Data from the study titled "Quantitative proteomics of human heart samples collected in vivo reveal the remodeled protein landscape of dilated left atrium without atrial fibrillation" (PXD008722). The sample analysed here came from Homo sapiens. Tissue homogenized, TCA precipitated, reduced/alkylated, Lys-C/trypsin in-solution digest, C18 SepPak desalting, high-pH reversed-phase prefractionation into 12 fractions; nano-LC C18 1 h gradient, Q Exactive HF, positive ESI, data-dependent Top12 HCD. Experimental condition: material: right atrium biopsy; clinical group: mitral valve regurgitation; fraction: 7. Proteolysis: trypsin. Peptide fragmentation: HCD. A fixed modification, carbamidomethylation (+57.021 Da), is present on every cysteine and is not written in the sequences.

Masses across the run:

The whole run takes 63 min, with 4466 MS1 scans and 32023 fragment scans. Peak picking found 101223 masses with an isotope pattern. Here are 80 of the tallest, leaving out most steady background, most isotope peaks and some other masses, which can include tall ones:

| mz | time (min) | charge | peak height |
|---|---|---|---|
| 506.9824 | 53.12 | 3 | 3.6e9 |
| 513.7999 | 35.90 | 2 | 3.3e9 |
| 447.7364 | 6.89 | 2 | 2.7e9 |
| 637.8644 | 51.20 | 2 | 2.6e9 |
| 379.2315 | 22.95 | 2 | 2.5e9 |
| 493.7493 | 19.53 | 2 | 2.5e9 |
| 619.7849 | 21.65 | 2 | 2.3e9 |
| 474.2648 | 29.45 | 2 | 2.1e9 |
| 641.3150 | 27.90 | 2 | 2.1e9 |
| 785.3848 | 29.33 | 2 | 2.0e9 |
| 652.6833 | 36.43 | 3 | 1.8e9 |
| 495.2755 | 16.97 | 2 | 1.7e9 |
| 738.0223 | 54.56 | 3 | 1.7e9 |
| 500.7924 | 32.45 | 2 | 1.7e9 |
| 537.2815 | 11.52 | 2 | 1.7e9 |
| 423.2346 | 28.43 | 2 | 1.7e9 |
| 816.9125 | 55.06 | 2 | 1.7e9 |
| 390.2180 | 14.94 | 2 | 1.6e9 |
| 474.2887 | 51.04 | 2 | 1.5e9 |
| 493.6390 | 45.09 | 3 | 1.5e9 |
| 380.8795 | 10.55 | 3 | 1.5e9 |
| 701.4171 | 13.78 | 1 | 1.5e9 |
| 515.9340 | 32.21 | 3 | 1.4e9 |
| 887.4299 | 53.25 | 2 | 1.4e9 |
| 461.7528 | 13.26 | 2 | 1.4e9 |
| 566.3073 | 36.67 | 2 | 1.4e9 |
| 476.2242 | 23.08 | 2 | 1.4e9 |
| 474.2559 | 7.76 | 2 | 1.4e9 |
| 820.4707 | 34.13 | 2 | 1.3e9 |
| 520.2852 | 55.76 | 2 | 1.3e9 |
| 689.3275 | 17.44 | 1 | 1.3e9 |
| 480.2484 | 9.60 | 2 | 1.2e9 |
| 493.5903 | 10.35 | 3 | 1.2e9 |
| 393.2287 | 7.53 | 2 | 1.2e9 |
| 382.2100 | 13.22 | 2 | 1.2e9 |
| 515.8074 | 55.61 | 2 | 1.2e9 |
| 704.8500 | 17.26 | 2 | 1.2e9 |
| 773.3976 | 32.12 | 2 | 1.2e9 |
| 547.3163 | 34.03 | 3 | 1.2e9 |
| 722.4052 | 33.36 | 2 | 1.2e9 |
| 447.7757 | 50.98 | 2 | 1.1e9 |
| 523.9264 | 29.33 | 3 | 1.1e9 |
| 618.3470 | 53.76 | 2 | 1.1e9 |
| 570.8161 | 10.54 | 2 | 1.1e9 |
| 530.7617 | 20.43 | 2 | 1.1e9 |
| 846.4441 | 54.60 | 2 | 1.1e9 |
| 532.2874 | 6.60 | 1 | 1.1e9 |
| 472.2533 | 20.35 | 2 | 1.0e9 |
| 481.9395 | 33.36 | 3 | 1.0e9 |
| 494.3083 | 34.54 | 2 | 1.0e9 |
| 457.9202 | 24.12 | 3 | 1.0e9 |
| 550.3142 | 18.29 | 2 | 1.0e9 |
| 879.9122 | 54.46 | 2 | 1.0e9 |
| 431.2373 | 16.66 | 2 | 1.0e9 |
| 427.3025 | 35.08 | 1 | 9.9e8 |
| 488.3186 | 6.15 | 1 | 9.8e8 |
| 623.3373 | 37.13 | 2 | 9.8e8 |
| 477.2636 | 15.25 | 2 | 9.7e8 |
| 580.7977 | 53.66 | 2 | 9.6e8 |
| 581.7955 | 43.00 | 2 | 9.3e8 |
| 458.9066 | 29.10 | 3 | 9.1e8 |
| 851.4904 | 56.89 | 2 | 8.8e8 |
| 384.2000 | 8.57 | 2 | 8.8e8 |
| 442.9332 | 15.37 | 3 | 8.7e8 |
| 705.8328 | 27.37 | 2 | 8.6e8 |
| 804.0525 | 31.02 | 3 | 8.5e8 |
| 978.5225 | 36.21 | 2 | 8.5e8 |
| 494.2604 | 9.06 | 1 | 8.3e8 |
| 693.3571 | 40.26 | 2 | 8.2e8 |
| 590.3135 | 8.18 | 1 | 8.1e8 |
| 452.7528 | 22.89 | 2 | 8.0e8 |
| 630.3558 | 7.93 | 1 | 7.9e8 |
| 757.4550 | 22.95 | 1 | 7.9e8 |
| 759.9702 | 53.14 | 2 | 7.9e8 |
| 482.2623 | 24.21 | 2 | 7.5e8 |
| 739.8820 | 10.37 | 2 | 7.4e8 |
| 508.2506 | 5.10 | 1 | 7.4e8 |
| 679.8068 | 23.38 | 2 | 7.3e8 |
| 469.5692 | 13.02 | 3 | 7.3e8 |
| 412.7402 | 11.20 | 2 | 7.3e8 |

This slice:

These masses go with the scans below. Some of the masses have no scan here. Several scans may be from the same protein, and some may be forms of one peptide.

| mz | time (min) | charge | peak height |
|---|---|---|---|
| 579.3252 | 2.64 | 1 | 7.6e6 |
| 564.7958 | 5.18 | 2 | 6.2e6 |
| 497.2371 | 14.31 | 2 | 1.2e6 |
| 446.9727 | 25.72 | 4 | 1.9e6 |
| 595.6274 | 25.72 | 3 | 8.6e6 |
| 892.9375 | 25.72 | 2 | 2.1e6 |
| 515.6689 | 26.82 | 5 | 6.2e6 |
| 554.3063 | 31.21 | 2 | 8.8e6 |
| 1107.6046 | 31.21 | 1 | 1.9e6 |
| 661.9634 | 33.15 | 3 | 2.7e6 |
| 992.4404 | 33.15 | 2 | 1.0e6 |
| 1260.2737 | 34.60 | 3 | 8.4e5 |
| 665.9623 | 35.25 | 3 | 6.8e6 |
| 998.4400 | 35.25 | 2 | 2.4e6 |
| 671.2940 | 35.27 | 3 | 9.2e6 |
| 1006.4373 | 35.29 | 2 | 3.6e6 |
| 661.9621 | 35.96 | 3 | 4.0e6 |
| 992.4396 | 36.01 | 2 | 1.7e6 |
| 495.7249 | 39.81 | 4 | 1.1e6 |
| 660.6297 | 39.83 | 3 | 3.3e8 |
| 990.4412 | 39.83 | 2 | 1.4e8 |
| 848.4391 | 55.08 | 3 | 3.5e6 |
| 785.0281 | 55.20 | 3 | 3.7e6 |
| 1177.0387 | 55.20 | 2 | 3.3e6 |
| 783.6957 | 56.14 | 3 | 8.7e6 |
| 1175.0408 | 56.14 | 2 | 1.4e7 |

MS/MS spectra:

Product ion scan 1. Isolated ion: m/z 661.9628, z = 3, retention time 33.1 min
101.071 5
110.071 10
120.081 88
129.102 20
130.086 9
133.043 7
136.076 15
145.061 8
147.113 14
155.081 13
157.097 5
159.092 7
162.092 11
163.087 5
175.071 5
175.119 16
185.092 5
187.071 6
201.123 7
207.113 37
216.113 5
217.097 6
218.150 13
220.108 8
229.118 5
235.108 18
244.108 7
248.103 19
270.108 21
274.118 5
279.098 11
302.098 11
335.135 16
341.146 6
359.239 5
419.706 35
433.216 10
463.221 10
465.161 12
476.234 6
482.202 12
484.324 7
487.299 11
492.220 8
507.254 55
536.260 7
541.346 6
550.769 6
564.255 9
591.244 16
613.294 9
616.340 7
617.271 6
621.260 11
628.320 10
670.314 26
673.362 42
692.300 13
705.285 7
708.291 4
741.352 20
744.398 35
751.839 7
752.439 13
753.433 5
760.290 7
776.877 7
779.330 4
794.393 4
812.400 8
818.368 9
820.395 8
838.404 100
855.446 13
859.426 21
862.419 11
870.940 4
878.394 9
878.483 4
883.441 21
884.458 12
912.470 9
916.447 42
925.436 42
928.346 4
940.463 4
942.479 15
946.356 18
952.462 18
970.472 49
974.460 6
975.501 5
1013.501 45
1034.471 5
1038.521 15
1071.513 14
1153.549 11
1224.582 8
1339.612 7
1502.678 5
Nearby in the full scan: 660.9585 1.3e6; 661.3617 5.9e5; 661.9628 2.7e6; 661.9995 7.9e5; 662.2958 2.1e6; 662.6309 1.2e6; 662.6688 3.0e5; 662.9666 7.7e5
Top candidate: FSGW(kyn)YDADLSPAGHEEAK
Reliability: 90%
Source protein: Phosphoglycerate mutase 1 (PGAM1, P18669)
Identified fragments: 110.071 Imm-H | 120.081 Imm-F | 129.102 y1-H2O | 130.086 y1-NH3 | 136.076 Imm-Y | 145.061 int SG | 147.113 y1 | 157.097 int SP-CO | 159.092 Imm-W | 185.092 int SP | 187.071 int DA | 201.123 y2-NH3 | 207.113 a2 | 217.097 b2-H2O | 218.150 y2 | 220.108 int GW(kyn)-CO | 229.118 int DL | 235.108 b2 | 248.103 int GW(kyn) | 274.118 b3-H2O | 279.098 int YD | 302.098 int DAD | 335.135 int SGW(kyn) | 419.706 y8²⁺ | 463.221 y9²⁺ | 465.161 int YDAD | 476.234 y4 | 482.202 b4 | 492.220 int PAGHE | 613.294 y5 | 621.260 int PAGHEE | 670.314 y6 | 741.352 y7 | 751.839 y14²⁺ | 760.290 b6 | 820.395 y8-H2O | 838.404 y8 | 925.436 y9 | 928.346 b8-H2O | 946.356 b8 | 1038.521 y10 | 1153.549 y11 | 1224.582 y12 | 1339.612 y13 | 1502.678 y14

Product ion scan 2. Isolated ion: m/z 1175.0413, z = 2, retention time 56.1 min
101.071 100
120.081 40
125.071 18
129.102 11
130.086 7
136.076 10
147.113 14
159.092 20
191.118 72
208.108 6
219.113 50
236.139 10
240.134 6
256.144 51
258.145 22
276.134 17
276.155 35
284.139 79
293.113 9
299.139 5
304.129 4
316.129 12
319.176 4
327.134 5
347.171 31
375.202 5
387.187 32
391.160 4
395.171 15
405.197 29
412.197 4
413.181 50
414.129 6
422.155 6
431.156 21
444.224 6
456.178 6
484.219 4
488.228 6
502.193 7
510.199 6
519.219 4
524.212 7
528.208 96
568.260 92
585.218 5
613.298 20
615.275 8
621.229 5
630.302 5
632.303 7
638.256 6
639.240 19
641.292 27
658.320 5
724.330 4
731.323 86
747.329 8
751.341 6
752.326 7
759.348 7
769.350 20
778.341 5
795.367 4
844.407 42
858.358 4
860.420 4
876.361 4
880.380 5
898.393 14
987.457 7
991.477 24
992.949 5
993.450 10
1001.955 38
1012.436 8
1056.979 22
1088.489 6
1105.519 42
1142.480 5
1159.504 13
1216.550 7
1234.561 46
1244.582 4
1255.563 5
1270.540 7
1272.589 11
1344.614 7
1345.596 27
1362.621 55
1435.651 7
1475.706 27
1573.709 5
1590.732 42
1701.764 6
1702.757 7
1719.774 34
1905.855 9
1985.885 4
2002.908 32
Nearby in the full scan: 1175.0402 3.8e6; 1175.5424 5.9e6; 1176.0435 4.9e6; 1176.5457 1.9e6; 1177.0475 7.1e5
Top candidate: AFQPWEDIQENFLYYEEK
Reliability: 99%
Source protein: C->U-editing enzyme APOBEC-2 (APOBEC2, Q9Y235)
Identified fragments: 101.071 Imm-Q | 120.081 Imm-F | 129.102 y1-H2O | 130.086 y1-NH3 | 136.076 Imm-Y | 147.113 y1 | 159.092 Imm-W | 191.118 a2 | 219.113 b2 | 256.144 int PW-CO | 258.145 y2-H2O | 276.134 int FQ | 276.155 y2 | 284.139 int PW | 293.113 int YE | 299.139 int YY-CO | 316.129 int WE | 319.176 a3 | 327.134 int YY | 347.171 b3 | 375.202 int NFL | 387.187 y3-H2O | 391.160 int ENF | 395.171 int PWE-H2O | 405.197 y3 | 412.197 int QPW | 413.181 int PWE | 422.155 int YEE | 431.156 int WED | 444.224 b4 | 456.178 int YYE | 519.219 int QENF | 528.208 int PWED | 568.260 y4 | 585.218 int YYEE | 630.302 b5 | 641.292 int PWEDI | 731.323 y5 | 759.348 b6 | 769.350 int PWEDIQ | 844.407 y6 | 987.457 b8 | 991.477 y7 | 992.949 y15-H2O²⁺ | 993.450 y15-NH3²⁺ | 1001.955 y15²⁺ | 1056.979 y16-H2O²⁺ | 1088.489 y8-NH3 | 1105.519 y8 | 1216.550 y9-H2O | 1234.561 y9 | 1344.614 y10-H2O | 1345.596 y10-NH3 | 1362.621 y10 | 1475.706 y11 | 1573.709 y12-NH3 | 1590.732 y12 | 1701.764 y13-H2O | 1702.757 y13-NH3 | 1719.774 y13 | 1905.855 y14 | 1985.885 y15-NH3 | 2002.908 y15

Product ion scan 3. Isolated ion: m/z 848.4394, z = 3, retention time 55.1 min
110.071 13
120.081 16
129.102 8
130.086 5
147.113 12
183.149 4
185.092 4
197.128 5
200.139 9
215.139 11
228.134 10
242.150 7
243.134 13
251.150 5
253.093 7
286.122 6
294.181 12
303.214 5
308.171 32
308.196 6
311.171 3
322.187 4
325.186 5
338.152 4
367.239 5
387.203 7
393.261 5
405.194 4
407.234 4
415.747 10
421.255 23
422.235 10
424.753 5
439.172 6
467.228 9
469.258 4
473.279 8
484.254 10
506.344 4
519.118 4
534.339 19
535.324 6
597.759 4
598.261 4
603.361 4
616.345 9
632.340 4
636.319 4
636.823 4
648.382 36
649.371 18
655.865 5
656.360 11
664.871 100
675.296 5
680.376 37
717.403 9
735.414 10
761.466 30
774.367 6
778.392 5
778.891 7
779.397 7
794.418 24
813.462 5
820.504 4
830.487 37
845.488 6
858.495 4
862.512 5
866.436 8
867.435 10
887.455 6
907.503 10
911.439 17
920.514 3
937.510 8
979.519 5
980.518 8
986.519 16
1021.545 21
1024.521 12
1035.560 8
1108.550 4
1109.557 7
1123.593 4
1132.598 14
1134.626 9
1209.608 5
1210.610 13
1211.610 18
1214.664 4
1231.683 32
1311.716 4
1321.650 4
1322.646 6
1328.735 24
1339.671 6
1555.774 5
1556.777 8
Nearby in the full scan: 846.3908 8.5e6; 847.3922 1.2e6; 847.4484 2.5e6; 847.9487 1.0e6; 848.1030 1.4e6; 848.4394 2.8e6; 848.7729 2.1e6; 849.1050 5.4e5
Top candidate: DHWVHVLVPMGFVIGCYLDRK at M+2
Reliability: 90%
Source protein: NADH dehydrogenase [ubiquinone] 1 beta subcomplex subunit 1 (NDUFB1, O75438)
Identified fragments: 110.071 Imm-H | 120.081 Imm-F | 129.102 y1-H2O | 130.086 y1-NH3 | 147.113 y1 | 253.093 b2 | 303.214 y2 | 338.152 b5²⁺ | 439.172 b3 | 636.319 b11²⁺ | 636.823 b11²⁺ isotope | 675.296 b5 | 774.367 b6 | 778.392 y13²⁺ | 778.891 y13²⁺ isotope | 779.397 y13²⁺ 2nd isotope | 887.455 b7 | 911.439 y7 | 986.519 b8 | 1024.521 y8 | 1123.593 y9 | 1555.774 y13 | 1556.777 y13 isotope

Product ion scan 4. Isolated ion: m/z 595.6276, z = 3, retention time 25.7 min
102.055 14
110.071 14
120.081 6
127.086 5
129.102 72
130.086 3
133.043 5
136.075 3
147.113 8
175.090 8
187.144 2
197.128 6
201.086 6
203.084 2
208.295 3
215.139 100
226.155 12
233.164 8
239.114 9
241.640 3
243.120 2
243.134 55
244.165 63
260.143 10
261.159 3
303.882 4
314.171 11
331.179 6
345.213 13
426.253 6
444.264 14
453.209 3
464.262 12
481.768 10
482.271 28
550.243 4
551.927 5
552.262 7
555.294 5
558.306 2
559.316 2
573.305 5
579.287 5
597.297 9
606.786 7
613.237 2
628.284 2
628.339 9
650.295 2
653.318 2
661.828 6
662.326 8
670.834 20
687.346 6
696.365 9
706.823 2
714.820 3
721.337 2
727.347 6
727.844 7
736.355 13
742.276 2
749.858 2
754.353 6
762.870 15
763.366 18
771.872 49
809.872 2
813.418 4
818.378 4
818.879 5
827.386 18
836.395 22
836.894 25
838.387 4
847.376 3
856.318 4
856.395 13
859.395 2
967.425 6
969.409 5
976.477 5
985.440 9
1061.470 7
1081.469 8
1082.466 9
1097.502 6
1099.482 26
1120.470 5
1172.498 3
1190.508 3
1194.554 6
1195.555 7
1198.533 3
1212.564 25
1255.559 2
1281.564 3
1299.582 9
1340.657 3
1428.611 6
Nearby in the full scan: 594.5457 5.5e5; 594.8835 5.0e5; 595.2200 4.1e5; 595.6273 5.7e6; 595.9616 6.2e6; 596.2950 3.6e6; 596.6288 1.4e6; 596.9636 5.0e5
Top candidate: LEAMKLNECVDHTPK
Reliability: 99%
Source protein: Glutathione S-transferase omega-1 (GSTO1, P78417)
Identified fragments: 102.055 Imm-E | 110.071 Imm-H | 129.102 y1-H2O | 130.086 y1-NH3 | 133.043 Imm-C(cam) | 147.113 y1 | 175.090 int AM-CO | 201.086 int EA | 203.084 int AM | 215.139 a2 | 226.155 y2-H2O | 239.114 int HT | 241.640 y4²⁺ | 243.134 b2 | 244.165 y2 | 260.143 int MK | 314.171 b3 | 331.179 int AMK | 345.213 y3 | 444.264 int AMKL | 453.209 int VDHT | 464.262 y4-H2O | 482.271 y4 | 550.243 y9²⁺ | 555.294 b5-H2O | 573.305 b5 | 579.287 y5-H2O | 597.297 y5 | 606.786 y10²⁺ | 661.828 y11-H2O²⁺ | 662.326 y11-NH3²⁺ | 670.834 y11²⁺ | 696.365 y6 | 727.347 y12-H2O²⁺ | 727.844 y12-NH3²⁺ | 736.355 y12²⁺ | 762.870 y13-H2O²⁺ | 763.366 y13-NH3²⁺ | 771.872 y13²⁺ | 827.386 y14-H2O²⁺ | 836.395 y14²⁺ | 836.894 y14²⁺ isotope | 838.387 y7-H2O | 856.395 y7 | 967.425 y8-H2O | 985.440 y8 | 1081.469 y9-H2O | 1082.466 y9-H2O isotope | 1099.482 y9 | 1194.554 y10-H2O | 1195.555 y10-H2O isotope | 1212.564 y10 | 1340.657 y11

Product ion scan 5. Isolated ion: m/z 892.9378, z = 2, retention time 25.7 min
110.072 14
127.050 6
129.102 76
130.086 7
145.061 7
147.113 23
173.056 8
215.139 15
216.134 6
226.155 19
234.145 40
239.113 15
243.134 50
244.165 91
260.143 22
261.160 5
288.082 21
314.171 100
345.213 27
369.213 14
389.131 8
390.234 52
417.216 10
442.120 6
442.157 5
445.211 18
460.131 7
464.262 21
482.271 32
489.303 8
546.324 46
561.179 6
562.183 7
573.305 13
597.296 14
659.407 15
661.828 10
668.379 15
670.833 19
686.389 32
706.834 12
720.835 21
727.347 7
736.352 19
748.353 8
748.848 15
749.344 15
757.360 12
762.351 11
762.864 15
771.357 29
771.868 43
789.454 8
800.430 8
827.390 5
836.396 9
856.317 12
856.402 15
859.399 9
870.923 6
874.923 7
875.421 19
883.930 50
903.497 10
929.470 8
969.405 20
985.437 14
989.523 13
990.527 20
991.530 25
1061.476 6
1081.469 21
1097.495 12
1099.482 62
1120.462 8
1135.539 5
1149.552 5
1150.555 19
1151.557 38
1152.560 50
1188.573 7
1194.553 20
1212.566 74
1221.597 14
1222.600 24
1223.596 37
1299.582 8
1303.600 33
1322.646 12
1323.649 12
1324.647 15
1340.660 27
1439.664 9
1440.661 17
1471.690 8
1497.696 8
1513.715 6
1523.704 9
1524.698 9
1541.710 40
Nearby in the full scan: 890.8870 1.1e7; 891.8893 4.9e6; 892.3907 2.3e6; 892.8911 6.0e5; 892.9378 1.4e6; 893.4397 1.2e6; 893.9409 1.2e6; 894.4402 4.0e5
The same neutral mass as scan 4, in a different charge state and at about the same time. The peaks in common include that scan's y8, y9, y10, y11, y11²⁺, y12²⁺, y13²⁺ and y14²⁺.
Top candidate: LEAMKLNECVDHTPK
Reliability: 99%
Source protein: Glutathione S-transferase omega-1 (GSTO1, P78417)
Identified fragments: 110.072 Imm-H | 129.102 y1-H2O | 130.086 y1-NH3 | 147.113 y1 | 215.139 a2 | 226.155 y2-H2O | 239.113 int HT | 243.134 b2 | 244.165 y2 | 260.143 int MK | 314.171 b3 | 345.213 y3 | 417.216 a4 | 445.211 b4 | 464.262 y4-H2O | 482.271 y4 | 573.305 b5 | 597.296 y5 | 661.828 y11-H2O²⁺ | 668.379 b6-H2O | 670.833 y11²⁺ | 686.389 b6 | 720.835 b12²⁺ | 727.347 y12-H2O²⁺ | 736.352 y12²⁺ | 762.351 b13-H2O²⁺ | 762.864 y13-H2O²⁺ | 771.357 b13²⁺ | 771.868 y13²⁺ | 800.430 b7 | 827.390 y14-H2O²⁺ | 836.396 y14²⁺ | 856.402 y7 | 883.930 precursor-H2O²⁺ | 929.470 b8 | 985.437 y8 | 1081.469 y9-H2O | 1099.482 y9 | 1188.573 b10 | 1194.553 y10-H2O | 1212.566 y10 | 1303.600 b11 | 1322.646 y11-H2O | 1323.649 y11-H2O isotope | 1324.647 y11-H2O 2nd isotope | 1340.660 y11 | 1440.661 b12 | 1471.690 y12 | 1513.715 a13 | 1523.704 b13-H2O | 1524.698 b13-H2O isotope | 1541.710 b13

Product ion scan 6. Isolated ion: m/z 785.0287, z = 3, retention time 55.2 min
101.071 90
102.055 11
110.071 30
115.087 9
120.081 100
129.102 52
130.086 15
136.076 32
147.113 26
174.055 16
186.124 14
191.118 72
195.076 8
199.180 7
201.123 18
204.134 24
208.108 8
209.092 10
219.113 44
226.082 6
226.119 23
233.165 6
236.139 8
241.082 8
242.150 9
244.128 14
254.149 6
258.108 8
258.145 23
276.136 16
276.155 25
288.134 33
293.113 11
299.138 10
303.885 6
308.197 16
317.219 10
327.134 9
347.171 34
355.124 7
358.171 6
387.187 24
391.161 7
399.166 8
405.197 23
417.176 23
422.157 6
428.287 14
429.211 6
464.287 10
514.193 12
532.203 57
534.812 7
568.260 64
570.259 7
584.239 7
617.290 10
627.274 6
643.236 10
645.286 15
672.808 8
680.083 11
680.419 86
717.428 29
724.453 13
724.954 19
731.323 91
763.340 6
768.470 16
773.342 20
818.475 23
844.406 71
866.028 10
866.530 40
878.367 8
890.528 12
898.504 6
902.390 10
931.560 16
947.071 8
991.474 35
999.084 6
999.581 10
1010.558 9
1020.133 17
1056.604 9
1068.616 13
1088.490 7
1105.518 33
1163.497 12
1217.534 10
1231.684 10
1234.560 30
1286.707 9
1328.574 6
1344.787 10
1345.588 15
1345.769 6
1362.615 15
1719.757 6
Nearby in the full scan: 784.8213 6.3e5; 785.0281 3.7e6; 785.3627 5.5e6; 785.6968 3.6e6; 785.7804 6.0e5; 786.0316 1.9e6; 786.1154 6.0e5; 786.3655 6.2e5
Compared with scan 2, the neutral mass is about 4.00 Da heavier. Shared peaks include that scan's y3, y4, y5, y6, y7, y8, y9 and y13. Moved by the same mass: scan 2's b6 to 763.340.
Top candidate: AFQPW(kyn)EDIQENFLYYEEK
Reliability: 85%
Also possible: anything else [15%]
Source protein: C->U-editing enzyme APOBEC-2 (APOBEC2, Q9Y235)
Identified fragments: 101.071 Imm-Q | 102.055 Imm-E | 120.081 Imm-F | 129.102 y1-H2O | 130.086 y1-NH3 | 136.076 Imm-Y | 147.113 y1 | 191.118 a2 | 219.113 b2 | 226.119 int QP | 242.150 int IQ | 258.108 int QE | 258.145 y2-H2O | 276.136 int FQ | 276.155 y2 | 288.134 int PW(kyn) | 293.113 int YE | 299.138 int YY-CO | 327.134 int YY | 347.171 b3 | 387.187 y3-H2O | 391.161 int ENF | 399.166 int PW(kyn)E-H2O | 405.197 y3 | 417.176 int PW(kyn)E | 422.157 int YEE | 532.203 int PW(kyn)ED | 568.260 y4 | 645.286 int PW(kyn)EDI | 672.808 y10-H2O²⁺ | 731.323 y5 | 763.340 b6 | 773.342 int PW(kyn)EDIQ | 844.406 y6 | 878.367 b7 | 991.474 y7 | 1088.490 y8-NH3 | 1105.518 y8 | 1217.534 y9-NH3 | 1234.560 y9 | 1719.757 y13

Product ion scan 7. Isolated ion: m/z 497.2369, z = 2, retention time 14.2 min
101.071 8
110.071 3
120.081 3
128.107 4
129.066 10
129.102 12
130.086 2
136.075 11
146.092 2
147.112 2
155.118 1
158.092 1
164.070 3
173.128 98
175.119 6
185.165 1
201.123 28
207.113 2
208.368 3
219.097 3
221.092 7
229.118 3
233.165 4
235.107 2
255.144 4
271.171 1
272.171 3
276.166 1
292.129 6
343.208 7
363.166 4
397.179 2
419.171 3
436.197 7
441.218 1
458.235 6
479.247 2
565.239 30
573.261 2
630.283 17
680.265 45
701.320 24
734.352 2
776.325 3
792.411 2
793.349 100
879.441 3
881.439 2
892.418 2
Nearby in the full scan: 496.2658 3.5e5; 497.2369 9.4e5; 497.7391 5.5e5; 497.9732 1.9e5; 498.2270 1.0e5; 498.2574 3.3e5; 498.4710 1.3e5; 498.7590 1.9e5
Top candidate: TVIDECTR
Reliability: 99%
Source protein: Zinc finger and BTB domain-containing protein 20 (ZBTB20, Q9HC78)
Identified fragments: 158.092 y1-NH3 | 173.128 a2 | 175.119 y1 | 201.123 b2 | 229.118 int ID | 276.166 y2 | 397.179 y6²⁺ | 419.171 y3-NH3 | 436.197 y3 | 565.239 y4 | 680.265 y5 | 776.325 y6-NH3 | 793.349 y6 | 892.418 y7

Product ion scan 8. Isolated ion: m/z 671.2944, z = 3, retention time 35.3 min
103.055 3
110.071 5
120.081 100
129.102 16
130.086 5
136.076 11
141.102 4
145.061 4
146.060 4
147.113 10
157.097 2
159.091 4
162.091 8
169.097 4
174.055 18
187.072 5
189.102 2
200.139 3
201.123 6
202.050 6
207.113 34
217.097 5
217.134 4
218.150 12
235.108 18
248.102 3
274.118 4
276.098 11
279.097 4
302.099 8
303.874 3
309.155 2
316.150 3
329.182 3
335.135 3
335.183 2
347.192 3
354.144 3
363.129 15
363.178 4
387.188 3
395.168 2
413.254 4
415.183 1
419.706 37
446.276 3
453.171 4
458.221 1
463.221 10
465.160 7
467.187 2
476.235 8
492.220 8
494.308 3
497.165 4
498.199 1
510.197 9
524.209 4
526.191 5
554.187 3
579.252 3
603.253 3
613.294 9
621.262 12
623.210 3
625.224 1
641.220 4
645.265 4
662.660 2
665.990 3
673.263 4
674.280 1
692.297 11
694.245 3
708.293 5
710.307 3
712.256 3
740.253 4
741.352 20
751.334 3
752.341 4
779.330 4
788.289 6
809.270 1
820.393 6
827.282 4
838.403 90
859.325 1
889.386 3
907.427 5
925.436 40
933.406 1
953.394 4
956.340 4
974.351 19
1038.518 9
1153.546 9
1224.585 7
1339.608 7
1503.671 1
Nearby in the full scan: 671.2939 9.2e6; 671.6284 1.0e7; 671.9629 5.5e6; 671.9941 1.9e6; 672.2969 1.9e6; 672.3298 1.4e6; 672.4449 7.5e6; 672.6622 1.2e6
Relative to scan 1, the neutral mass is about 27.99 Da heavier. The peaks in common include that scan's y8, y8²⁺, y9, y9²⁺, y10, y11, y12 and y13. Shifted by that mass: that scan's b4 to 510.197, b6 to 788.289, b8 to 974.351.
Top candidate: FSGW(diox)YDADLSPAGHEEAK
Reliability: 90%
Source protein: Phosphoglycerate mutase 1 (PGAM1, P18669)
Identified fragments: 110.071 Imm-H | 120.081 Imm-F | 129.102 y1-H2O | 130.086 y1-NH3 | 136.076 Imm-Y | 141.102 int PA-CO | 145.061 int SG | 147.113 y1 | 159.091 Imm-W | 169.097 int PA | 187.072 int DA | 200.139 y2-H2O | 201.123 y2-NH3 | 207.113 a2 | 217.097 b2-H2O | 218.150 y2 | 235.108 b2 | 248.102 int GW(diox)-CO | 274.118 b3-H2O | 276.098 int GW(diox) | 279.097 int YD | 302.099 int DAD | 316.150 int DLS | 329.182 y3-H2O | 347.192 y3 | 363.129 int SGW(diox) | 363.178 int PAGH | 387.188 int ADLS | 395.168 int AGHE | 415.183 int DADL | 419.706 y8²⁺ | 453.171 int GHEE | 458.221 y4-H2O | 463.221 y9²⁺ | 465.160 int YDAD | 467.187 int HEEA | 476.235 y4 | 492.220 int PAGHE | 497.165 int W(diox)YD | 510.197 b4 | 526.191 int SGW(diox)Y | 554.187 int GW(diox)YD | 613.294 y5 | 621.262 int PAGHEE | 645.265 a5 | 673.263 b5 | 741.352 y7 | 788.289 b6 | 820.393 y8-H2O | 838.403 y8 | 859.325 b7 | 889.386 y16²⁺ | 907.427 y9-H2O | 925.436 y9 | 956.340 b8-H2O | 974.351 b8 | 1038.518 y10 | 1153.546 y11 | 1224.585 y12 | 1339.608 y13

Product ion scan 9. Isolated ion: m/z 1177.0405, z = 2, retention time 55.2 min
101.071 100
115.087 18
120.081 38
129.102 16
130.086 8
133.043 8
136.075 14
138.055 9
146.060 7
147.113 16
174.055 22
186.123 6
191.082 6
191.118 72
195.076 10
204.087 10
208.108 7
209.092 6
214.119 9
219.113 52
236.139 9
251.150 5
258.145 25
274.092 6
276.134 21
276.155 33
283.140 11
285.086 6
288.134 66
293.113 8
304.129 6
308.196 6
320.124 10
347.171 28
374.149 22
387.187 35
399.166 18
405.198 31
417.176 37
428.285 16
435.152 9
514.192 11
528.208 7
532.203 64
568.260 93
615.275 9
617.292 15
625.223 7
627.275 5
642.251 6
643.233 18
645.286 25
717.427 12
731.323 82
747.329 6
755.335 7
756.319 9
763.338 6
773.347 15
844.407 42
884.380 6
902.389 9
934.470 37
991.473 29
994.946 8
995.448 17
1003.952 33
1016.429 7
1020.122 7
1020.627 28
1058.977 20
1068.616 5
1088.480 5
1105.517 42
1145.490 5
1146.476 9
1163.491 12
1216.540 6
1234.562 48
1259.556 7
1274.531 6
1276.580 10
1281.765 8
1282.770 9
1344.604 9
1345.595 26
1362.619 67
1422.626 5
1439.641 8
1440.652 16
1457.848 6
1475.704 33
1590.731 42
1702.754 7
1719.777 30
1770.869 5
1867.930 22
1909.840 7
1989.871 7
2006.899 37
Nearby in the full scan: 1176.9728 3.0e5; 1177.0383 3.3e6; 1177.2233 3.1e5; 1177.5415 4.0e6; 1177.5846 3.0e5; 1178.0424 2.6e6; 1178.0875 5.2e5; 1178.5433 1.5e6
Same neutral mass as scan 6, at another charge and at about the same time. The peaks in common include scan 6's y3, y4, y5, y6, y7, y8, y9 and y13.
Top candidate: AFQPW(kyn)EDIQENFLYYEEK
Reliability: 90%
Source protein: C->U-editing enzyme APOBEC-2 (APOBEC2, Q9Y235)
Identified fragments: 101.071 Imm-Q | 120.081 Imm-F | 129.102 y1-H2O | 130.086 y1-NH3 | 136.075 Imm-Y | 147.113 y1 | 191.118 a2 | 219.113 b2 | 258.145 y2-H2O | 276.134 int FQ | 276.155 y2 | 288.134 int PW(kyn) | 293.113 int YE | 320.124 int W(kyn)E | 347.171 b3 | 387.187 y3-H2O | 399.166 int PW(kyn)E-H2O | 405.198 y3 | 417.176 int PW(kyn)E | 435.152 int W(kyn)ED | 532.203 int PW(kyn)ED | 568.260 y4 | 645.286 int PW(kyn)EDI | 731.323 y5 | 763.338 b6 | 773.347 int PW(kyn)EDIQ | 844.407 y6 | 991.473 y7 | 994.946 y15-H2O²⁺ | 995.448 y15-NH3²⁺ | 1003.952 y15²⁺ | 1058.977 y16-H2O²⁺ | 1105.517 y8 | 1216.540 y9-H2O | 1234.562 y9 | 1475.704 y11 | 1590.731 y12 | 1702.754 y13-NH3 | 1719.777 y13 | 1909.840 y14 | 1989.871 y15-NH3 | 2006.899 y15

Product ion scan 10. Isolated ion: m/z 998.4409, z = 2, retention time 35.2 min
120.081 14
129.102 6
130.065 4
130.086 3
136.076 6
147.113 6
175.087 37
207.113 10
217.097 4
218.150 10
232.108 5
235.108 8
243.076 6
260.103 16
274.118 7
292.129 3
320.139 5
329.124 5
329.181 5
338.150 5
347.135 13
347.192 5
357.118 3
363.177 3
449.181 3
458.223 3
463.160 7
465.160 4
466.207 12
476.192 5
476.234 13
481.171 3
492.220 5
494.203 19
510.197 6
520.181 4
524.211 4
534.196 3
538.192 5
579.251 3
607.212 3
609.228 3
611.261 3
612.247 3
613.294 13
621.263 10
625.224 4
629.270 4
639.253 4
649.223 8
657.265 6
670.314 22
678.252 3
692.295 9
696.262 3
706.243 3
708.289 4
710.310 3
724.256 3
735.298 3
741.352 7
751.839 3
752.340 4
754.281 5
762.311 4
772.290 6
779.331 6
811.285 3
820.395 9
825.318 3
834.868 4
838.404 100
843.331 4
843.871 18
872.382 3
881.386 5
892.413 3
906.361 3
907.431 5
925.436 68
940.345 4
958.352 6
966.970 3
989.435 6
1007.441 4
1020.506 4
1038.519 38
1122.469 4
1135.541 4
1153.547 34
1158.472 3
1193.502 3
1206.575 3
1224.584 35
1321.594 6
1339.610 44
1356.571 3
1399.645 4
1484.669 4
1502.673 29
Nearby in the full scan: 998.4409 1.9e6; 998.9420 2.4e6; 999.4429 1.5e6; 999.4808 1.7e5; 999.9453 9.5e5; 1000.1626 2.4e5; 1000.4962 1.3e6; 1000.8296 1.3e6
Relative to scan 1, this peptide measures about 12.00 Da heavier. Recurring here: that scan's y8, y9, y10, y11, y12, y13, y14 and y14²⁺. Shifted by that mass: scan 1's b4 to 494.203, b6 to 772.290, b8 to 958.352.
Top candidate: FSGW(ox)YDADLSPAGHEEAK
Reliability: 90%
Source protein: Phosphoglycerate mutase 1 (PGAM1, P18669)
Identified fragments: 120.081 Imm-F | 129.102 y1-H2O | 130.086 y1-NH3 | 136.076 Imm-Y | 147.113 y1 | 207.113 a2 | 217.097 b2-H2O | 218.150 y2 | 232.108 int GW(ox)-CO | 235.108 b2 | 260.103 int GW(ox) | 274.118 b3-H2O | 292.129 b3 | 329.124 int SGW(ox)-H2O | 329.181 y3-H2O | 347.135 int SGW(ox) | 347.192 y3 | 363.177 int PAGH | 458.223 y4-H2O | 465.160 int YDAD | 466.207 a4 | 476.192 b4-H2O | 476.234 y4 | 481.171 int W(ox)YD | 492.220 int PAGHE | 494.203 b4 | 510.197 int SGW(ox)Y | 538.192 int GW(ox)YD | 613.294 y5 | 621.263 int PAGHEE | 629.270 a5 | 639.253 b5-H2O | 657.265 b5 | 670.314 y6 | 741.352 y7 | 751.839 y14²⁺ | 752.340 y14²⁺ isotope | 754.281 b6-H2O | 772.290 b6 | 820.395 y8-H2O | 825.318 b7-H2O | 838.404 y8 | 843.331 b7 | 843.871 y15-H2O²⁺ | 872.382 y16-H2O²⁺ | 881.386 y16²⁺ | 907.431 y9-H2O | 925.436 y9 | 940.345 b8-H2O | 958.352 b8 | 989.435 precursor-H2O²⁺ | 1020.506 y10-H2O | 1038.519 y10 | 1135.541 y11-H2O | 1153.547 y11 | 1158.472 b10 | 1206.575 y12-H2O | 1224.584 y12 | 1321.594 y13-H2O | 1339.610 y13 | 1484.669 y14-H2O | 1502.673 y14

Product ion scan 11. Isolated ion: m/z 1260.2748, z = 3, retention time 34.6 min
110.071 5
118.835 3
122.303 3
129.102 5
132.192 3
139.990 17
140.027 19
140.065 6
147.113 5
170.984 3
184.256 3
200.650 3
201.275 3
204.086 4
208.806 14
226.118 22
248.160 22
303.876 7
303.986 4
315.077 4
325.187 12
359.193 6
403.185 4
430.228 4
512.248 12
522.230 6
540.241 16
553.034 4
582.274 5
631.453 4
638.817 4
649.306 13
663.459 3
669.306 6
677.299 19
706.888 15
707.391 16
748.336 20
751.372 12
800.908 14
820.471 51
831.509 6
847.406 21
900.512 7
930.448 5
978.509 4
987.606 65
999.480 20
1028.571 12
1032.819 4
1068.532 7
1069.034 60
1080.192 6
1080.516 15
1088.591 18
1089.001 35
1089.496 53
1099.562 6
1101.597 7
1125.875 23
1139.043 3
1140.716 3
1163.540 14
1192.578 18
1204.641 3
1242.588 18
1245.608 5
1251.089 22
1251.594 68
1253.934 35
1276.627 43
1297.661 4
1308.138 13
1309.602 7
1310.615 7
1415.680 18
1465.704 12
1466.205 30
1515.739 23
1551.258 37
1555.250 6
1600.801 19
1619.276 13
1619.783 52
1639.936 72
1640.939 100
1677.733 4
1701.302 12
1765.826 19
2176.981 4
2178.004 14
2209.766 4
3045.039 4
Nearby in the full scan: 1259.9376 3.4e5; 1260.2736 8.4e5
Top candidate: SDVTHHAVTSQLPQVPAGAGSRPIGEQ(deam)EEEEYETK at M+1
Reliability: 90%
Source protein: E3 ubiquitin-protein ligase HECTD1 (HECTD1, Q9ULT8)
Identified fragments: 110.071 Imm-H | 129.102 y1-H2O | 147.113 y1 | 226.118 int PQ | 248.160 y2 | 325.187 int PQV | 359.193 y3-H2O | 403.185 b4 | 430.228 int TSQL | 512.248 a5 | 522.230 b5-H2O | 540.241 b5 | 582.274 b11²⁺ | 638.817 b12²⁺ | 649.306 a6 | 669.306 y5 | 677.299 b6 | 748.336 b7 | 751.372 b14²⁺ | 800.908 b15²⁺ | 847.406 b8 | 930.448 b9-H2O | 1089.496 y20²⁺ | 1139.043 y21²⁺ | 1163.540 b11 | 1192.578 y33³⁺ | 1242.588 y23-H2O²⁺ | 1251.594 y23²⁺ | 1253.934 precursor-H2O³⁺ | 1276.627 b12 | 1308.138 y24²⁺ | 1415.680 y26²⁺ | 1466.205 y27²⁺ | 1515.739 y28²⁺ | 1551.258 y29²⁺ | 1555.250 b30²⁺ | 1600.801 b15 | 1619.783 b31²⁺ | 1701.302 b32²⁺ | 1765.826 b33²⁺ | 2178.004 y20

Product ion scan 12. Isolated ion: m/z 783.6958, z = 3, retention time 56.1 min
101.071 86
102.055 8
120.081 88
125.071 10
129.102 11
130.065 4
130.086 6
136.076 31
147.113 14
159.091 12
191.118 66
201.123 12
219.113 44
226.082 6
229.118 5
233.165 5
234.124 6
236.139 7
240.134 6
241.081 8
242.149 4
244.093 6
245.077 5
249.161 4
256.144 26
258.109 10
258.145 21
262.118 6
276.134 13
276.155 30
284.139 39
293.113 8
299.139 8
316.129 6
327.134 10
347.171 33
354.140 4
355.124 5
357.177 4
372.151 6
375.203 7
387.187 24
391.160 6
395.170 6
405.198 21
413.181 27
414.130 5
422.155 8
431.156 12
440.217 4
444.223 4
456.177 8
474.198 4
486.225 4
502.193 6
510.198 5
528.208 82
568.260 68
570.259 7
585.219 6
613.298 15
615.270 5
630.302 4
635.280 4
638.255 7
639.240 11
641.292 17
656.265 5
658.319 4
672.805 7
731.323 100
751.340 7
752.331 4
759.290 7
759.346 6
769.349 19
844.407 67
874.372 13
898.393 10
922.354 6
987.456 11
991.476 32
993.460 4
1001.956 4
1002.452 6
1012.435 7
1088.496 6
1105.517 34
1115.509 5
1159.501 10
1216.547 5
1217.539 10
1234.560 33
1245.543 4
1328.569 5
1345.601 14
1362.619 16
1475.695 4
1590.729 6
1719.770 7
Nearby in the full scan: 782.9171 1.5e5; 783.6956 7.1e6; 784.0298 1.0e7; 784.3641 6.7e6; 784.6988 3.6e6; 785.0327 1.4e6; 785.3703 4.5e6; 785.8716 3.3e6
Same neutral mass as scan 2, at another charge and at about the same time. Shared peaks include scan 2's y7, y8, y9, y10, y11, y12, y13 and y15²⁺.
Top candidate: AFQPWEDIQENFLYYEEK
Reliability: 99%
Source protein: C->U-editing enzyme APOBEC-2 (APOBEC2, Q9Y235)
Identified fragments: 101.071 Imm-Q | 102.055 Imm-E | 120.081 Imm-F | 129.102 y1-H2O | 130.086 y1-NH3 | 136.076 Imm-Y | 147.113 y1 | 159.091 Imm-W | 191.118 a2 | 201.123 int DI-CO | 219.113 b2 | 226.082 int EN-H2O | 229.118 int DI | 234.124 int NF-CO | 242.149 int IQ | 244.093 int EN | 245.077 int ED | 256.144 int PW-CO | 258.109 int QE | 258.145 y2-H2O | 262.118 int NF | 276.134 int FQ | 276.155 y2 | 284.139 int PW | 293.113 int YE | 299.139 int YY-CO | 316.129 int WE | 327.134 int YY | 347.171 b3 | 354.140 int QEN-H2O | 357.177 int DIQ | 372.151 int QEN | 375.203 int NFL | 387.187 y3-H2O | 391.160 int ENF | 395.170 int PWE-H2O | 405.198 y3 | 413.181 int PWE | 422.155 int YEE | 431.156 int WED | 440.217 int LYY | 444.223 b4 | 456.177 int YYE | 528.208 int PWED | 568.260 y4 | 585.219 int YYEE | 630.302 b5 | 641.292 int PWEDI | 672.805 y10-H2O²⁺ | 731.323 y5 | 759.346 b6 | 769.349 int PWEDIQ | 844.407 y6 | 874.372 b7 | 987.456 b8 | 991.476 y7 | 1001.956 y15²⁺ | 1002.452 y15²⁺ isotope | 1088.496 y8-NH3 | 1105.517 y8 | 1115.509 b9 | 1216.547 y9-H2O | 1217.539 y9-NH3 | 1234.560 y9 | 1345.601 y10-NH3 | 1362.619 y10 | 1475.695 y11 | 1590.729 y12 | 1719.770 y13

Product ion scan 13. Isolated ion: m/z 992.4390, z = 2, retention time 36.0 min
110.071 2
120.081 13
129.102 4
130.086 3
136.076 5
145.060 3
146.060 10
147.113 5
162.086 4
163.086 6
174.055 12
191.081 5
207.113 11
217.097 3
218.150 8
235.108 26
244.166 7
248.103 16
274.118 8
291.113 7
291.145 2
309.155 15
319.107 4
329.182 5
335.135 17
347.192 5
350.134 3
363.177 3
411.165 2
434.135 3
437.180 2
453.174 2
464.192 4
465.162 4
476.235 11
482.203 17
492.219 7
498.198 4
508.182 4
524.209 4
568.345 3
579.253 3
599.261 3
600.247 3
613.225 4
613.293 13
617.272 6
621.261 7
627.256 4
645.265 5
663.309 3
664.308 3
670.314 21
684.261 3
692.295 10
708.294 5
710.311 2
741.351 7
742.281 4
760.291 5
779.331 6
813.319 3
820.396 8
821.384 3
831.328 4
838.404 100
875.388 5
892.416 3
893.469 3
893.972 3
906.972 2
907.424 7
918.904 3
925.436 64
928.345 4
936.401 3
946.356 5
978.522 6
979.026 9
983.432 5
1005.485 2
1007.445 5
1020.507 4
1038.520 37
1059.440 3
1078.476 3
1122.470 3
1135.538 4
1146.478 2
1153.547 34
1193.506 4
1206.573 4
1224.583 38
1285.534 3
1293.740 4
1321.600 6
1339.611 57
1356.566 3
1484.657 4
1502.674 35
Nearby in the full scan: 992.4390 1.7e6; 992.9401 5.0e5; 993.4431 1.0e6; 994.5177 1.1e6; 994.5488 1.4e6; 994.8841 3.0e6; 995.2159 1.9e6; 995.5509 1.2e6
Same neutral mass as scan 1, at another charge, but 3 min later. Recurring here: that scan's y7, y8, y9, y10, y11, y12, y13 and y14.
Top candidate: FSGW(kyn)YDADLSPAGHEEAK
Reliability: 90%
Source protein: Phosphoglycerate mutase 1 (PGAM1, P18669)
Identified fragments: 110.071 Imm-H | 120.081 Imm-F | 129.102 y1-H2O | 130.086 y1-NH3 | 136.076 Imm-Y | 145.060 int SG | 147.113 y1 | 207.113 a2 | 217.097 b2-H2O | 218.150 y2 | 235.108 b2 | 248.103 int GW(kyn) | 274.118 b3-H2O | 329.182 y3-H2O | 335.135 int SGW(kyn) | 347.192 y3 | 350.134 int YDA | 363.177 int PAGH | 411.165 int GW(kyn)Y | 453.174 int GHEE | 464.192 b4-H2O | 465.162 int YDAD | 476.235 y4 | 482.203 b4 | 492.219 int PAGHE | 498.198 int SGW(kyn)Y | 613.293 y5 | 617.272 a5 | 621.261 int PAGHEE | 627.256 b5-H2O | 645.265 b5 | 670.314 y6 | 741.351 y7 | 742.281 b6-H2O | 760.291 b6 | 813.319 b7-H2O | 820.396 y8-H2O | 821.384 y8-NH3 | 831.328 b7 | 838.404 y8 | 875.388 y16²⁺ | 907.424 y9-H2O | 918.904 y17²⁺ | 925.436 y9 | 928.345 b8-H2O | 946.356 b8 | 983.432 precursor-H2O²⁺ | 1020.507 y10-H2O | 1038.520 y10 | 1059.440 b9 | 1135.538 y11-H2O | 1146.478 b10 | 1153.547 y11 | 1206.573 y12-H2O | 1224.583 y12 | 1321.600 y13-H2O | 1339.611 y13 | 1484.657 y14-H2O | 1502.674 y14

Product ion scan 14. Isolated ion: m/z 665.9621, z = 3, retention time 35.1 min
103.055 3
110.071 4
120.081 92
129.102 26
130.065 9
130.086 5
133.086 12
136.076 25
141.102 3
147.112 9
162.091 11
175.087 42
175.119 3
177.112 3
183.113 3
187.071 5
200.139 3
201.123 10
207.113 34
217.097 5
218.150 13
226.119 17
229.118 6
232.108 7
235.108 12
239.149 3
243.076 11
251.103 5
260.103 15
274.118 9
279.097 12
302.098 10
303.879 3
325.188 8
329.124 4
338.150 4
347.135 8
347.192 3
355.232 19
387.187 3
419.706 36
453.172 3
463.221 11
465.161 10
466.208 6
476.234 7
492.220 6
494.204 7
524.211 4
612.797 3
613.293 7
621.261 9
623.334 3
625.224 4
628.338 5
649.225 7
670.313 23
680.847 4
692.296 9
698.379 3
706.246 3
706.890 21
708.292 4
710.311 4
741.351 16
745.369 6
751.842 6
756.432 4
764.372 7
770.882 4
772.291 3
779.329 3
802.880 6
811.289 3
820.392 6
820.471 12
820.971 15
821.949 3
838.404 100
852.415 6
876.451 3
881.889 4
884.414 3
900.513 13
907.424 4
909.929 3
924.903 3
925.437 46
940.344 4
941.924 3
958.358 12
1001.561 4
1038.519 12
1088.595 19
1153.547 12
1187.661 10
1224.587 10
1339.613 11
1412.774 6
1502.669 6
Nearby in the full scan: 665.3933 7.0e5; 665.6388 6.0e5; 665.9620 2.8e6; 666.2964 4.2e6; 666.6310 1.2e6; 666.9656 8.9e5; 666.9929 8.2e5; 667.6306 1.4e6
The same neutral mass as scan 10, in a different charge state and at about the same time. Recurring here: scan 10's y8, y9, y10, y11, y12, y13, y14 and y14²⁺.
Top candidate: FSGW(ox)YDADLSPAGHEEAK
Reliability: 75%
Also possible: anything else [25%]
Source protein: Phosphoglycerate mutase 1 (PGAM1, P18669), if the peptide is right
Identified fragments: 110.071 Imm-H | 120.081 Imm-F | 129.102 y1-H2O | 130.086 y1-NH3 | 136.076 Imm-Y | 147.112 y1 | 187.071 int DA | 200.139 y2-H2O | 201.123 y2-NH3 | 207.113 a2 | 217.097 b2-H2O | 218.150 y2 | 226.119 int PAG | 229.118 int DL | 232.108 int GW(ox)-CO | 235.108 b2 | 251.103 int YD-CO | 260.103 int GW(ox) | 274.118 b3-H2O | 279.097 int YD | 302.098 int DAD | 329.124 int SGW(ox)-H2O | 347.135 int SGW(ox) | 347.192 y3 | 387.187 int ADLS | 419.706 y8²⁺ | 453.172 int GHEE | 463.221 y9²⁺ | 465.161 int YDAD | 466.208 a4 | 476.234 y4 | 492.220 int PAGHE | 494.204 b4 | 612.797 y12²⁺ | 613.293 y5 | 621.261 int PAGHEE | 670.313 y6 | 741.351 y7 | 751.842 y14²⁺ | 772.291 b6 | 820.392 y8-H2O | 838.404 y8 | 907.424 y9-H2O | 924.903 y17²⁺ | 925.437 y9 | 940.344 b8-H2O | 958.358 b8 | 1038.519 y10 | 1153.547 y11 | 1224.587 y12 | 1339.613 y13 | 1502.669 y14

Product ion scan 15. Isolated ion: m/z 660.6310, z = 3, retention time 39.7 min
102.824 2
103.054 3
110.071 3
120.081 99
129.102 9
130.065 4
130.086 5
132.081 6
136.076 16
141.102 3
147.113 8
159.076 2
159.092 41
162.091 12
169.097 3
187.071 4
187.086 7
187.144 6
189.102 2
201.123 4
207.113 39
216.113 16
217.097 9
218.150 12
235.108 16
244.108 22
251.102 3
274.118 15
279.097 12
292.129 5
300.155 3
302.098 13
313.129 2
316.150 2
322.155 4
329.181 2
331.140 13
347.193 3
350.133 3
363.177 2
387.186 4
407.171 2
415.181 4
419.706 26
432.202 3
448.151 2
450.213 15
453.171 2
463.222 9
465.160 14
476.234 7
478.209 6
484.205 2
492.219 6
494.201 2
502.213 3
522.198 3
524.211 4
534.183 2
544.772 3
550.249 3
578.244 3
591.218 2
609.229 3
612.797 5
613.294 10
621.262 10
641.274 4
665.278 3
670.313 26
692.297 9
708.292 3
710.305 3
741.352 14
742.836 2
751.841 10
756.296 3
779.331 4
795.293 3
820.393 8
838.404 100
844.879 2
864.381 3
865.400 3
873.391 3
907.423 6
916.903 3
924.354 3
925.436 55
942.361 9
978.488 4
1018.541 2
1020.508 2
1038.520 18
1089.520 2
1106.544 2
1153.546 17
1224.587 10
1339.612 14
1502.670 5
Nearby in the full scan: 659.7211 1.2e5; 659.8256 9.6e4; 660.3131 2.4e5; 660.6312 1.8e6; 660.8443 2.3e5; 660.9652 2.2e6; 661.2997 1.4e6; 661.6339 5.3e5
Against scan 13, the neutral mass is about 3.99 Da lighter. The peaks in common include that scan's y7, y8, y9, y10, y11, y12, y13 and y14. Moved by the same mass, divided by the ion's charge: scan 13's b4 to 478.209, b5 to 641.274, b6 to 756.296, b8 to 942.361, y16²⁺ to 873.391.
Top candidate: FSGWYDADLSPAGHEEAK
Reliability: 99%
Source protein: Phosphoglycerate mutase 1 (PGAM1, P18669)
Identified fragments: 110.071 Imm-H | 120.081 Imm-F | 129.102 y1-H2O | 130.086 y1-NH3 | 136.076 Imm-Y | 141.102 int PA-CO | 147.113 y1 | 159.076 int DA-CO | 159.092 Imm-W | 169.097 int PA | 187.071 int DA | 201.123 y2-NH3 | 207.113 a2 | 216.113 int GW-CO | 217.097 b2-H2O | 218.150 y2 | 235.108 b2 | 244.108 int GW | 251.102 int YD-CO | 274.118 b3-H2O | 279.097 int YD | 292.129 b3 | 300.155 int ADL | 302.098 int DAD | 313.129 int SGW-H2O | 316.150 int DLS | 329.181 y3-H2O | 331.140 int SGW | 347.193 y3 | 350.133 int YDA | 363.177 int PAGH | 387.186 int ADLS | 407.171 int GWY | 415.181 int DADL | 419.706 y8²⁺ | 450.213 a4 | 453.171 int GHEE | 463.222 y9²⁺ | 465.160 int YDAD | 476.234 y4 | 478.209 b4 | 492.219 int PAGHE | 494.201 int SGWY | 522.198 int GWYD | 612.797 y12²⁺ | 613.294 y5 | 621.262 int PAGHEE | 641.274 b5 | 670.313 y6 | 741.352 y7 | 742.836 y14-H2O²⁺ | 751.841 y14²⁺ | 756.296 b6 | 820.393 y8-H2O | 838.404 y8 | 844.879 y15²⁺ | 864.381 y16-H2O²⁺ | 873.391 y16²⁺ | 907.423 y9-H2O | 916.903 y17²⁺ | 924.354 b8-H2O | 925.436 y9 | 942.361 b8 | 1020.508 y10-H2O | 1038.520 y10 | 1153.546 y11 | 1224.587 y12 | 1339.612 y13 | 1502.670 y14

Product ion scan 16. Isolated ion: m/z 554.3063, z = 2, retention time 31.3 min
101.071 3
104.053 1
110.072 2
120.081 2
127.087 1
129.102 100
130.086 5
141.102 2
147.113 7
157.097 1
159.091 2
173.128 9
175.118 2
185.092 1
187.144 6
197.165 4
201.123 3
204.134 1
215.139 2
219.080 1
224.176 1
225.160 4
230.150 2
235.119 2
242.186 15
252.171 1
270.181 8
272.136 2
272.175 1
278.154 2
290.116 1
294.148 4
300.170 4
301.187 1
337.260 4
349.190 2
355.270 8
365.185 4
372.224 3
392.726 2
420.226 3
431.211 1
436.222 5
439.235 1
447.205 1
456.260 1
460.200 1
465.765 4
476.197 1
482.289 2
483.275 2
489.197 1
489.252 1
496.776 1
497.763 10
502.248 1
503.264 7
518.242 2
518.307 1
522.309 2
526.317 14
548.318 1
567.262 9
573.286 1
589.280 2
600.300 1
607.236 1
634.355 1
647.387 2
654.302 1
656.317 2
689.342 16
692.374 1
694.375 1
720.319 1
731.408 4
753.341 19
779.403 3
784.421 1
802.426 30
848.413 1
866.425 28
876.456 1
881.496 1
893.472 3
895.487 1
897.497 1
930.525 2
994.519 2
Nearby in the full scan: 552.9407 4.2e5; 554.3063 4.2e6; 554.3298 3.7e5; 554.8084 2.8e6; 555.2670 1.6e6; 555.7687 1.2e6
Top candidate: LKLWMAAM(ox)K
Reliability: 90%
Also possible: LKLWM(ox)AAMK [10%]
Too few site-determining ions to place the modification firmly.
Source protein: Glutathione S-transferase omega-1 (GSTO1, P78417)
Identified fragments, assuming the first: 104.053 Imm-M | 129.102 y1-H2O | 130.086 y1-NH3 | 147.113 y1 | 159.091 Imm-W | 224.176 b2-H2O | 225.160 b2-NH3 | 230.150 y2-CH4SO | 242.186 b2 | 290.116 int AAM(ox) | 294.148 y2 | 301.187 y3-CH4SO | 337.260 b3-H2O | 355.270 b3 | 365.185 y3 | 372.224 y4-CH4SO | 431.211 int LWM | 436.222 y4 | 460.200 int WMAA | 465.765 y8-CH4SO²⁺ | 489.252 y8-NH3²⁺ | 497.763 y8²⁺ | 502.248 int LWMA | 503.264 y5-CH4SO | 522.309 precursor-CH4SO²⁺ | 567.262 y5 | 689.342 y6-CH4SO | 753.341 y6 | 802.426 y7-CH4SO | 866.425 y7 | 897.497 b8-CH4SO | 930.525 y8-CH4SO | 994.519 y8

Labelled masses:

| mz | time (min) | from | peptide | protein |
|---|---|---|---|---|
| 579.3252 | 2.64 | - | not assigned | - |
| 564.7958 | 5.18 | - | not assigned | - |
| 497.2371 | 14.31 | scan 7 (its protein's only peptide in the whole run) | TVIDECTR | ZBTB20 (rests on one peptide) |
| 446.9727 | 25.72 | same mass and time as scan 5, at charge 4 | LEAMKLNECVDHTPK | GSTO1 |
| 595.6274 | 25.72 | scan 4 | LEAMKLNECVDHTPK | GSTO1 |
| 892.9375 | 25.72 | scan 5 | LEAMKLNECVDHTPK | GSTO1 |
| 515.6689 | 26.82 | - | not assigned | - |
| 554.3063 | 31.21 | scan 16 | LKLWMAAM(ox)K (site uncertain) | GSTO1 |
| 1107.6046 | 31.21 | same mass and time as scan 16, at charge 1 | LKLWMAAM(ox)K (site uncertain) | GSTO1 |
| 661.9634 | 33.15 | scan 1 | FSGW(kyn)YDADLSPAGHEEAK | PGAM1 |
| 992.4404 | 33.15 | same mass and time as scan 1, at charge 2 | FSGW(kyn)YDADLSPAGHEEAK | PGAM1 |
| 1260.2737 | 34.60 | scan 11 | SDVTHHAVTSQLPQVPAGAGSRPIGEQ(deam)EEEEYETK at M+1 | HECTD1 |
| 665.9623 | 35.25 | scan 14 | FSGW(ox)YDADLSPAGHEEAK (uncertain) | PGAM1, if the peptide is right |
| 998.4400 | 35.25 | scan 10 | FSGW(ox)YDADLSPAGHEEAK | PGAM1 |
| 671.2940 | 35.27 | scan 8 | FSGW(diox)YDADLSPAGHEEAK | PGAM1 |
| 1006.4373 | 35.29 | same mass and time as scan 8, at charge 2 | FSGW(diox)YDADLSPAGHEEAK | PGAM1 |
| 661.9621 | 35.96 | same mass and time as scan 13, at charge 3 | FSGW(kyn)YDADLSPAGHEEAK | PGAM1 |
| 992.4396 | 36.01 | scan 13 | FSGW(kyn)YDADLSPAGHEEAK | PGAM1 |
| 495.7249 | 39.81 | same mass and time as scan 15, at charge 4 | FSGWYDADLSPAGHEEAK | PGAM1 |
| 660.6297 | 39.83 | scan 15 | FSGWYDADLSPAGHEEAK | PGAM1 |
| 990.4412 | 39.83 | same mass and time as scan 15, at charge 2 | FSGWYDADLSPAGHEEAK | PGAM1 |
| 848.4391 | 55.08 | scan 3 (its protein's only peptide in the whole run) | DHWVHVLVPMGFVIGCYLDRK at M+2 | NDUFB1 (rests on one peptide) |
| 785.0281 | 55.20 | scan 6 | AFQPW(kyn)EDIQENFLYYEEK | APOBEC2 |
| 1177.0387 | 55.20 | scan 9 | AFQPW(kyn)EDIQENFLYYEEK | APOBEC2 |
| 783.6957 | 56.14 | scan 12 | AFQPWEDIQENFLYYEEK | APOBEC2 |
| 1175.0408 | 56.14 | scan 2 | AFQPWEDIQENFLYYEEK | APOBEC2 |

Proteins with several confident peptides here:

- Scans 4, 5 and 16: 2 peptides of Glutathione S-transferase omega-1 (GSTO1, P78417). These scans cover residues 184-207 of its 241 residues.